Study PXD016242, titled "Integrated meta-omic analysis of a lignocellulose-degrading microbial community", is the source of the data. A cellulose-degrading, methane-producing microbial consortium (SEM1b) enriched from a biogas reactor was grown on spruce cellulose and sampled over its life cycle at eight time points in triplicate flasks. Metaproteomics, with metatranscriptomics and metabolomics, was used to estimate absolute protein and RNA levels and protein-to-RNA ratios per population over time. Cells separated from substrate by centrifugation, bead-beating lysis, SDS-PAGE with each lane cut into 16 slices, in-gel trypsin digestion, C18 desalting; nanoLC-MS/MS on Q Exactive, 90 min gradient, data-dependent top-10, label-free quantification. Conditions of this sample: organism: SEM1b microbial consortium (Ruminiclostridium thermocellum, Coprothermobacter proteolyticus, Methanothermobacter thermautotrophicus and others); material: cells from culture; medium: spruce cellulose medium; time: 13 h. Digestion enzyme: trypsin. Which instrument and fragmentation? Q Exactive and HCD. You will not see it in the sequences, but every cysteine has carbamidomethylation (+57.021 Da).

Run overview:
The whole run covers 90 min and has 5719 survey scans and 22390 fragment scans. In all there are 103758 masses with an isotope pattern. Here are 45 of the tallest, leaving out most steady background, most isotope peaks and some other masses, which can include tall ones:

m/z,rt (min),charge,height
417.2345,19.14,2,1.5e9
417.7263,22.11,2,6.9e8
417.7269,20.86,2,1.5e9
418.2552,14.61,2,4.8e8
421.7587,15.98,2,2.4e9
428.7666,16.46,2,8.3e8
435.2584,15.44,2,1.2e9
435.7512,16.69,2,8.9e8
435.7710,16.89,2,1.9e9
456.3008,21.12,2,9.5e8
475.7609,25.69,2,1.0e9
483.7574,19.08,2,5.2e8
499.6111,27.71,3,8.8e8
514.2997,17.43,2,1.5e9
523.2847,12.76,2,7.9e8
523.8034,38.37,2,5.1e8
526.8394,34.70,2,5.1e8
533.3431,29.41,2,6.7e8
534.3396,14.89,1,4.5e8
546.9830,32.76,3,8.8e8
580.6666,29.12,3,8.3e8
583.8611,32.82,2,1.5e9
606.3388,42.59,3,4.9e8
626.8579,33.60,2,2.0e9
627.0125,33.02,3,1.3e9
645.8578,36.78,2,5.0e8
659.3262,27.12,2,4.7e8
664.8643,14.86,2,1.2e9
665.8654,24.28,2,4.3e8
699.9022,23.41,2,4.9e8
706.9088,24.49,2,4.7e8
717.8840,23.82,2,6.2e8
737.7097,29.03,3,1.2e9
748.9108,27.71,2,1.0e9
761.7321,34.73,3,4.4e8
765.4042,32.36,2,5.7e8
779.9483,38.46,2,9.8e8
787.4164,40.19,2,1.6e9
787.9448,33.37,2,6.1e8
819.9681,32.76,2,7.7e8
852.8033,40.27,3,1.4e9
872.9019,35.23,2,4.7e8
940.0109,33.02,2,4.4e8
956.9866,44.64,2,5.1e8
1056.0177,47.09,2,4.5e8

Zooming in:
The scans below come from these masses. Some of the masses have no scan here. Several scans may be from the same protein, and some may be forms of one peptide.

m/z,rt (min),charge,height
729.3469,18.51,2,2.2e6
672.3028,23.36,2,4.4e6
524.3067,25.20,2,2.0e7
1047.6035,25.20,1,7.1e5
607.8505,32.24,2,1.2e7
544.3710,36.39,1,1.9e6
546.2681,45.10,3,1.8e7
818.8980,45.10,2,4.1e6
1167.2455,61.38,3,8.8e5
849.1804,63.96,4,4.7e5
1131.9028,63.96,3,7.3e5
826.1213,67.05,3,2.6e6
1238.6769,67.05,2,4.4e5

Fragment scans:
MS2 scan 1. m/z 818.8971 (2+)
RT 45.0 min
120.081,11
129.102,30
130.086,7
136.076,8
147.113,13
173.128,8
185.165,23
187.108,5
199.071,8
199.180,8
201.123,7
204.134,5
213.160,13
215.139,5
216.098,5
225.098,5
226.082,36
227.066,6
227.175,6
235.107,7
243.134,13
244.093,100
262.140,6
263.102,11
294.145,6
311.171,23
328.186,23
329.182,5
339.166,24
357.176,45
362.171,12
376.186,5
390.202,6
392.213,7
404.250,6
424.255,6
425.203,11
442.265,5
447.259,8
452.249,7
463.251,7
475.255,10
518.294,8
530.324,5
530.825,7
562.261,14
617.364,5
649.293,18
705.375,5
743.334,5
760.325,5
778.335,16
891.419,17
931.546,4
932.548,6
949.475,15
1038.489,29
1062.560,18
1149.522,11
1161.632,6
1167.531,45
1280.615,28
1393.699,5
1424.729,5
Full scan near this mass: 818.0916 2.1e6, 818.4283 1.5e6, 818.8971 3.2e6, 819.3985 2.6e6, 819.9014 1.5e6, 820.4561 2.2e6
Putative peptide: ENIIEFIESHYDK (99%)
Protein: Stage II sporulation protein E (Cthe_0427, A3DCI6, Acetivibrio thermocellus)
Peak annotations:
147.113 y1+ +K
262.140 y2+ +D
425.203 y3+ +Y
562.261 y4+ +H
649.293 y5+ +S
778.335 y6+ +E
891.419 y7+ +I
1038.489 y8+ +F
1167.531 y9+ +E
1280.615 y10+ +I
1393.699 y11+ +I
244.093 b2+ +EN
357.176 b3+ +I
129.102 y1-H2O+
130.086 y1-NH3+
760.325 y6-H2O+
1149.522 y9-H2O+
226.082 b2-H2O+
227.066 b2-NH3+
339.166 b3-H2O+
452.249 b4-H2O+
216.098 a2+
329.182 a3+
199.180 int. II-CO
215.139 int. IE-CO
225.098 int. SH
227.175 int. II
243.134 int. IE
390.202 int. IEF
120.081 imm. F
136.076 imm. Y

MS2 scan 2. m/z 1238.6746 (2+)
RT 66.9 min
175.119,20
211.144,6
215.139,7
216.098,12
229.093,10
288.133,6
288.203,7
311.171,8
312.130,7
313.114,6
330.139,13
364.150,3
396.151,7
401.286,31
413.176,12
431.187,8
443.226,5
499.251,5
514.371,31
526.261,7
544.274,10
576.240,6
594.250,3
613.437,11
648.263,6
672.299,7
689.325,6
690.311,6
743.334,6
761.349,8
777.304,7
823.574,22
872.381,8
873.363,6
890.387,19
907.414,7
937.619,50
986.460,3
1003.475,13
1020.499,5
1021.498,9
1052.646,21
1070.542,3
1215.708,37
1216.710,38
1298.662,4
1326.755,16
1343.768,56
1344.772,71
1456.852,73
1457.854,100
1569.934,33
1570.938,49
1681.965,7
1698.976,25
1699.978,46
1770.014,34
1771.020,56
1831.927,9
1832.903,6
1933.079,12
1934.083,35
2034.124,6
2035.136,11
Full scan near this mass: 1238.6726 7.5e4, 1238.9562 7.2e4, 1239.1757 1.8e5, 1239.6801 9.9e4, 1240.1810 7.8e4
Putative peptide: ITNNTYAEIIQYDNPLVILLR (99%)
Protein: Stage II sporulation protein E (Cthe_0427, A3DCI6, Acetivibrio thermocellus)
Peak annotations:
175.119 y1+ +R
288.203 y2+ +L
401.286 y3+ +L
514.371 y4+ +I
613.437 y5+ +V
823.574 y7+ +PL
937.619 y8+ +N
1052.646 y9+ +D
1215.708 y10+ +Y
1343.768 y11+ +Q
1456.852 y12+ +I
1569.934 y13+ +I
1698.976 y14+ +E
1770.014 y15+ +A
1933.079 y16+ +Y
2034.124 y17+ +T
215.139 b2+ +IT
443.226 b4+ +NN
544.274 b5+ +T
907.414 b8+ +YAE
1020.499 b9+ +I
1681.965 y14-NH3+
311.171 b3-H2O+
526.261 b5-H2O+
689.325 b6-H2O+
690.311 b6-NH3+
761.349 b7-NH3+
890.387 b8-NH3+
1003.475 b9-NH3+
211.144 int. PL
216.098 int. TN
229.093 int. NN
312.130 int. TNN-H2O
330.139 int. TNN
364.150 int. YAE
431.187 int. TNNT
1216.710 y10+ 13C
1344.772 y11+ 13C
1457.854 y12+ 13C
1570.938 y13+ 13C
1699.978 y14+ 13C
1771.020 y15+ 13C
2035.136 y17+ 13C

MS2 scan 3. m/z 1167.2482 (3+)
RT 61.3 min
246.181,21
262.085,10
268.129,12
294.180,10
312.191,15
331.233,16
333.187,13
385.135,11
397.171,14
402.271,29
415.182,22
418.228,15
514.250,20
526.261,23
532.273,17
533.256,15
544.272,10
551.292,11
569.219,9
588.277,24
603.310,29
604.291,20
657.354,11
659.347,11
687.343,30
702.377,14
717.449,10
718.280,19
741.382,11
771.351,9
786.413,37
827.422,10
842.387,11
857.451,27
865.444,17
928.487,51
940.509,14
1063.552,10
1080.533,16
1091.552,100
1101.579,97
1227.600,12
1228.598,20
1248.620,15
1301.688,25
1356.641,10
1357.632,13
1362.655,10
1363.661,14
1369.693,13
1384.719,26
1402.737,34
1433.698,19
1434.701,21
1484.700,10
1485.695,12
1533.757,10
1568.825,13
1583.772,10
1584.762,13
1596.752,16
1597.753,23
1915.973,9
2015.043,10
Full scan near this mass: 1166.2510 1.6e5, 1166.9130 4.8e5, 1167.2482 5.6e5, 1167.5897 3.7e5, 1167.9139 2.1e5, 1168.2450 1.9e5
Putative peptide: SLSANALTSLLIDTCNNLYANM(+15.99)PGDDTTIAAIK picked at isotope +2 (85%)
Protein: Stage II sporulation protein E (Cthe_0427, A3DCI6, Acetivibrio thermocellus)
Peak annotations:
331.233 y3+ +AIK
402.271 y4+ +A
717.449 y7+ +TTI
1101.579 y11+
551.292 y11++
1248.620 y12+ +M(+15.99)
1362.655 y13+ +N
1433.698 y14+ +A
1596.752 y15+ +Y
544.272 b6+
657.354 b7+ +L
1369.693 y14-CH4SO+
526.261 b6-H2O+
741.382 b8-NH3+
827.422 b9-H2O+
940.509 b10-H2O+
385.135 int. PGDD
1363.661 y13+ 13C
1434.701 y14+ 13C
1597.753 y15+ 13C

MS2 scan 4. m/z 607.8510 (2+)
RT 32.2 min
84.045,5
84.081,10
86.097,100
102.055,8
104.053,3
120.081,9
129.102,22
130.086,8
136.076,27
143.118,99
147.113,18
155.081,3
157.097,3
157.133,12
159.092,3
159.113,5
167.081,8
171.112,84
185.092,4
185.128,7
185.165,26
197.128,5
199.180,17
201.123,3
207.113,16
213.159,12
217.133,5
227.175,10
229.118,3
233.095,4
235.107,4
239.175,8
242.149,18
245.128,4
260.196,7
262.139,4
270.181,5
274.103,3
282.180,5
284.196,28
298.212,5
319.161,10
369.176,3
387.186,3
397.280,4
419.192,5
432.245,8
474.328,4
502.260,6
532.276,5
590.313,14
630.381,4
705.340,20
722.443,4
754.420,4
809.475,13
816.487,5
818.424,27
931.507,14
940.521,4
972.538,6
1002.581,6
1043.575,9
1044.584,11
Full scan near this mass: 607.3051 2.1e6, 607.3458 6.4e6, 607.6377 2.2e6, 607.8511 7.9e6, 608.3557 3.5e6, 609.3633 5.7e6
Putative peptide: GIAYSTFTIIK picked at isotope +1 (99%)
Protein: Stage II sporulation protein E (Cthe_0427, A3DCI6, Acetivibrio thermocellus)
Peak annotations:
147.113 y1+ +K
260.196 y2+ +I
474.328 y4+ +TI
722.443 y6+ +TF
809.475 y7+ +S
972.538 y8+ +Y
1043.575 y9+ +A
171.112 b2+ +GI
242.149 b3+ +A
129.102 y1-H2O+
130.086 y1-NH3+
143.118 a2+
157.133 int. IA-CO
185.128 int. IA
199.180 int. II-CO
207.113 int. AY-CO
227.175 int. II
235.107 int. AY
84.081 imm. K-NH3
86.097 imm. L/I
120.081 imm. F
136.076 imm. Y
1044.584 y9+ 13C

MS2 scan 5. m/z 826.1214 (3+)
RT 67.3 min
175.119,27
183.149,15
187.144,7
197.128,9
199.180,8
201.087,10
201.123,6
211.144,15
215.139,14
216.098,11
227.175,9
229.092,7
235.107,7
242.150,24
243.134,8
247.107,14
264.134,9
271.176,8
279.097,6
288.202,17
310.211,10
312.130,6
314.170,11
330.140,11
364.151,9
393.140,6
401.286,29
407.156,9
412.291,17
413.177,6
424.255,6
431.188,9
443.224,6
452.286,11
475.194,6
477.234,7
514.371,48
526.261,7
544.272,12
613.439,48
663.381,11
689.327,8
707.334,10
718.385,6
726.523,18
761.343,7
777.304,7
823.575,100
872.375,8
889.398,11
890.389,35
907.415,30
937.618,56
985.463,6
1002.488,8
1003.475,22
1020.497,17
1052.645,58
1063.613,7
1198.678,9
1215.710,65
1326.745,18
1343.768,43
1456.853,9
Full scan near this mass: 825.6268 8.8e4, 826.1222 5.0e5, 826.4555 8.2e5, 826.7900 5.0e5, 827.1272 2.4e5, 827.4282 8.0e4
Same neutral mass as scan 2, in a different charge state and at about the same time. Recurring here: that scan's y4+, y5+, y7+, y8+, y9+, y10+, y11+ and y12+.
Putative peptide: ITNNTYAEIIQYDNPLVILLR (99%)
Protein: Stage II sporulation protein E (Cthe_0427, A3DCI6, Acetivibrio thermocellus)
Peak annotations:
175.119 y1+ +R
288.202 y2+ +L
401.286 y3+ +L
514.371 y4+ +I
613.439 y5+ +V
726.523 y6+ +L
823.575 y7+ +P
412.291 y7++
937.618 y8+ +N
1052.645 y9+ +D
1215.710 y10+ +Y
1343.768 y11+ +Q
1456.853 y12+ +I
215.139 b2+ +IT
443.224 b4+ +NN
544.272 b5+ +T
707.334 b6+ +Y
907.415 b8+ +AE
1020.497 b9+ +I
271.176 y2-NH3+
1198.678 y10-NH3+
1326.745 y11-NH3+
663.381 y11-H2O++
197.128 b2-H2O+
526.261 b5-H2O+
689.327 b6-H2O+
761.343 b7-NH3+
889.398 b8-H2O+
890.389 b8-NH3+
1002.488 b9-H2O+
1003.475 b9-NH3+
187.144 a2+
183.149 int. PL-CO
199.180 int. II-CO
201.087 int. AE
211.144 int. PL
216.098 int. TN
227.175 int. II
229.092 int. NN
235.107 int. YA
242.150 int. IQ
243.134 int. EI
279.097 int. YD
310.211 int. PLV
312.130 int. TNN-H2O
314.170 int. AEI
330.140 int. TNN
364.151 int. YAE
393.140 int. YDN
407.156 int. QYD
424.255 int. NPLV
431.188 int. TNNT
477.234 int. YAEI

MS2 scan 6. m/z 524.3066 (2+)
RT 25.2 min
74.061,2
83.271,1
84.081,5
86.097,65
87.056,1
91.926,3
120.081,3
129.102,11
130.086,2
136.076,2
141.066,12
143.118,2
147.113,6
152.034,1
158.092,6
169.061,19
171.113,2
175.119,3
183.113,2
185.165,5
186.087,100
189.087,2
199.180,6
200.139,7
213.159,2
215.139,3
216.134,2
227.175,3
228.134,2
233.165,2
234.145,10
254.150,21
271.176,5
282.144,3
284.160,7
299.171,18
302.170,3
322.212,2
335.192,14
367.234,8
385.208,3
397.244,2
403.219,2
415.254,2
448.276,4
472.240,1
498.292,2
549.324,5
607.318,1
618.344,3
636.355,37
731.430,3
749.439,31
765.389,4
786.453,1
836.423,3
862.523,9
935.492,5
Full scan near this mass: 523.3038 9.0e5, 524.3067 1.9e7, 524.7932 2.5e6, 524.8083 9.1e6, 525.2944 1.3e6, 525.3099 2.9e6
Putative peptide: ANILSTLTSK (99%)
Protein: Stage II sporulation protein E (Cthe_0427, A3DCI6, Acetivibrio thermocellus)
Peak annotations:
147.113 y1+ +K
234.145 y2+ +S
335.192 y3+ +T
448.276 y4+ +L
549.324 y5+ +T
636.355 y6+ +S
749.439 y7+ +L
862.523 y8+ +I
186.087 b2+ +AN
299.171 b3+ +I
129.102 y1-H2O+
130.086 y1-NH3+
216.134 y2-H2O+
618.344 y6-H2O+
731.430 y7-H2O+
169.061 b2-NH3+
282.144 b3-NH3+
158.092 a2+
271.176 a3+
189.087 int. ST
199.180 int. IL-CO
200.139 int. NI-CO
215.139 int. TL
227.175 int. IL
228.134 int. NI
284.160 int. LST-H2O
302.170 int. LST
403.219 int. STLT
415.254 int. ILST
74.061 imm. T
84.081 imm. K-NH3
86.097 imm. L/I
87.056 imm. N

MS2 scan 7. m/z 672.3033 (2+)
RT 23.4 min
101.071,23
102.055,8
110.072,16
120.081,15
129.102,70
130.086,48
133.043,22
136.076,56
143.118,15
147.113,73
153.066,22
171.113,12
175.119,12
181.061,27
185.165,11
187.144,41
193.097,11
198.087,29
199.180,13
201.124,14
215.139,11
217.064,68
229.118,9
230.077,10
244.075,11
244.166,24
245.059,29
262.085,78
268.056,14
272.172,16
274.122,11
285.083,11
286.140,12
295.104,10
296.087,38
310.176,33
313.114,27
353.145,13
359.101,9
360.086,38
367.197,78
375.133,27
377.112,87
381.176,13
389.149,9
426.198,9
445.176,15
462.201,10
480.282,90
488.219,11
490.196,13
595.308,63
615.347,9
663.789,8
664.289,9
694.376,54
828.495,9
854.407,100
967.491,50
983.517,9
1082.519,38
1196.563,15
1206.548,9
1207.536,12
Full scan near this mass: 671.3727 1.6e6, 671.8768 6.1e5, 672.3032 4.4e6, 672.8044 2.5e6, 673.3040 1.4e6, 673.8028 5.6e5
Putative peptide: M(+15.99)NDLCVDLGYK (99%)
Protein: Stage II sporulation protein E (Cthe_0427, A3DCI6, Acetivibrio thermocellus)
Peak annotations:
147.113 y1+ +K
310.176 y2+ +Y
367.197 y3+ +G
480.282 y4+ +L
595.308 y5+ +D
694.376 y6+ +V
854.407 y7+ +C
967.491 y8+ +L
1082.519 y9+ +D
1196.563 y10+ +N
262.085 b2+ +M(+15.99)N
377.112 b3+ +D
490.196 b4+ +L
129.102 y1-H2O+
130.086 y1-NH3+
198.087 b2-CH4SO+
244.075 b2-H2O+
245.059 b2-NH3+
313.114 b3-CH4SO+
359.101 b3-H2O+
360.086 b3-NH3+
426.198 b4-CH4SO+
462.201 a4+
663.789 precursor-NH3++
143.118 int. LG-CO
171.113 int. LG
201.124 int. DL-CO
229.118 int. DL
230.077 int. ND
274.122 int. LC
286.140 int. DLG
375.133 int. CVD
389.149 int. DLC
488.219 int. DLCV
133.043 imm. C(cam)
136.076 imm. Y
664.289 precursor-NH3++ 13C

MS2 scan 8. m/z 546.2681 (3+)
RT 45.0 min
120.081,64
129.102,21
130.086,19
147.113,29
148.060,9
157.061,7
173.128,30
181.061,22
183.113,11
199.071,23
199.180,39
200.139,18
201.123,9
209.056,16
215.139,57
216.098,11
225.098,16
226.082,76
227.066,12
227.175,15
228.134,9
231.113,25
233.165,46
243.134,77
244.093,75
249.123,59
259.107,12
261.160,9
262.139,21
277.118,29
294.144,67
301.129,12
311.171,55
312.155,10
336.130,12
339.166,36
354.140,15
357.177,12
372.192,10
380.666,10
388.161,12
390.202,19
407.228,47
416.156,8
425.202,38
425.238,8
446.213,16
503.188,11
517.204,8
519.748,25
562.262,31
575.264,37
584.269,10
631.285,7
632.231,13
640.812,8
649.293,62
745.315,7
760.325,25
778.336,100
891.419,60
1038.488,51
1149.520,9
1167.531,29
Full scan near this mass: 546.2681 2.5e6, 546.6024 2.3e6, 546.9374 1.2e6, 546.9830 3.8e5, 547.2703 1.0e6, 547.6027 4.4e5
The same neutral mass as scan 1, at another charge and at about the same time. Shared peaks include that scan's y2+, y3+, y4+, y5+, y6+, y7+, y8+ and y9+.
Putative peptide: ENIIEFIESHYDK (99%)
Protein: Stage II sporulation protein E (Cthe_0427, A3DCI6, Acetivibrio thermocellus)
Peak annotations:
147.113 y1+ +K
262.139 y2+ +D
425.202 y3+ +Y
562.262 y4+ +H
649.293 y5+ +S
778.336 y6+ +E
891.419 y7+ +I
446.213 y7++
1038.488 y8+ +F
519.748 y8++
1167.531 y9+ +E
584.269 y9++
640.812 y10++ +I
244.093 b2+ +EN
357.177 b3+ +I
129.102 y1-H2O+
130.086 y1-NH3+
631.285 y5-H2O+
760.325 y6-H2O+
380.666 y6-H2O++
1149.520 y9-H2O+
575.264 y9-H2O++
226.082 b2-H2O+
227.066 b2-NH3+
339.166 b3-H2O+
216.098 a2+
199.180 int. II-CO
200.139 int. NI-CO
215.139 int. IE-CO
225.098 int. SH
227.175 int. II
228.134 int. NI
233.165 int. FI-CO
243.134 int. IE
249.123 int. EF-CO
259.107 int. EF-H2O
261.160 int. FI
277.118 int. EF
301.129 int. HY
336.130 int. ESH-H2O
354.140 int. ESH
372.192 int. IEF-H2O
388.161 int. SHY
390.202 int. IEF
416.156 int. HYD
503.188 int. SHYD
517.204 int. ESHY
120.081 imm. F

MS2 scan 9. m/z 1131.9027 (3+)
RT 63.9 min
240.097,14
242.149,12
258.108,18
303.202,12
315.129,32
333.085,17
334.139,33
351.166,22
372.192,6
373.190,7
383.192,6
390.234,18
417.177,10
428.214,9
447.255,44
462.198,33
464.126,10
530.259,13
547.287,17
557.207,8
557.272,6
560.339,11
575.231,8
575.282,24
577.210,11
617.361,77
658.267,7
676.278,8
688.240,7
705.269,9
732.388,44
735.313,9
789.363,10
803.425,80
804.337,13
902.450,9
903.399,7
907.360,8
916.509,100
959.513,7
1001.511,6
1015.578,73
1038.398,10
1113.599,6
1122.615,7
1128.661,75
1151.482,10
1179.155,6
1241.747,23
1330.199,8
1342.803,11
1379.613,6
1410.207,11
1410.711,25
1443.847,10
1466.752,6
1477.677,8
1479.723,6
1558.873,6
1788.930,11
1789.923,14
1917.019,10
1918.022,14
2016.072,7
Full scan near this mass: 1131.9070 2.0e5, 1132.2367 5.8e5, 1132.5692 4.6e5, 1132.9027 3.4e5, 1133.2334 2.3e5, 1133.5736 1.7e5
Putative peptide: FGEQLCGDMIQVVKDDDTTILVLADGLGSGVK (99%)
Protein: Stage II sporulation protein E (Cthe_0427, A3DCI6, Acetivibrio thermocellus)
Peak annotations:
303.202 y3+ +GVK
390.234 y4+ +S
447.255 y5+ +G
560.339 y6+ +L
617.361 y7+ +G
732.388 y8+ +D
803.425 y9+ +A
916.509 y10+ +L
1015.578 y11+ +V
1128.661 y12+ +L
1241.747 y13+ +I
1342.803 y14+ +T
1443.847 y15+ +T
1558.873 y16+ +D
1788.930 y18+ +DD
1917.019 y19+ +K
2016.072 y20+ +V
1330.199 y26++
1410.207 y27++ +C
1466.752 y28++ +L
334.139 b3+ +FGE
462.198 b4+ +Q
575.282 b5+ +L
735.313 b6+ +C
907.360 b8+ +GD
1038.398 b9+ +M
1151.482 b10+ +I
1477.677 b13+ +QVV
1113.599 y22-NH3++
557.272 b5-H2O+
547.287 a5+
240.097 int. EQ-H2O
242.149 int. QL
258.108 int. EQ
315.129 int. GEQ
333.085 int. CGD
373.190 int. MIQ
417.177 int. GDMI
428.214 int. GEQL
464.126 int. CGDM
1410.711 y27++ 13C
1789.923 y18+ 13C
1918.022 y19+ 13C

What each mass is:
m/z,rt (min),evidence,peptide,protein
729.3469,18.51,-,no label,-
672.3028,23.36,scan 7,M(+15.99)NDLCVDLGYK,Stage II sporulation protein E (A3DCI6)
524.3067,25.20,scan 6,ANILSTLTSK,Stage II sporulation protein E (A3DCI6)
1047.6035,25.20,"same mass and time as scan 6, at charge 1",ANILSTLTSK,Stage II sporulation protein E (A3DCI6)
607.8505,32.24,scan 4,GIAYSTFTIIK picked at isotope +1,Stage II sporulation protein E (A3DCI6)
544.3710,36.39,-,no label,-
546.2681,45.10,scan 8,ENIIEFIESHYDK,Stage II sporulation protein E (A3DCI6)
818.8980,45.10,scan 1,ENIIEFIESHYDK,Stage II sporulation protein E (A3DCI6)
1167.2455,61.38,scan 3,SLSANALTSLLIDTCNNLYANM(+15.99)PGDDTTIAAIK picked at isotope +2,Stage II sporulation protein E (A3DCI6)
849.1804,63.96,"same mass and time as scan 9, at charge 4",FGEQLCGDMIQVVKDDDTTILVLADGLGSGVK,Stage II sporulation protein E (A3DCI6)
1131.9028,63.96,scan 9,FGEQLCGDMIQVVKDDDTTILVLADGLGSGVK,Stage II sporulation protein E (A3DCI6)
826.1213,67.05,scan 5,ITNNTYAEIIQYDNPLVILLR,Stage II sporulation protein E (A3DCI6)
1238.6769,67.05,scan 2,ITNNTYAEIIQYDNPLVILLR,Stage II sporulation protein E (A3DCI6)

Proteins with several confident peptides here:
- Scans 1, 2, 3, 4, 5, 6, 7, 8 and 9: 7 peptides of Stage II sporulation protein E (Cthe_0427, A3DCI6, Acetivibrio thermocellus). These scans cover residues 1-11, 16-57, 87-118 and 173-218 of its 389 residues.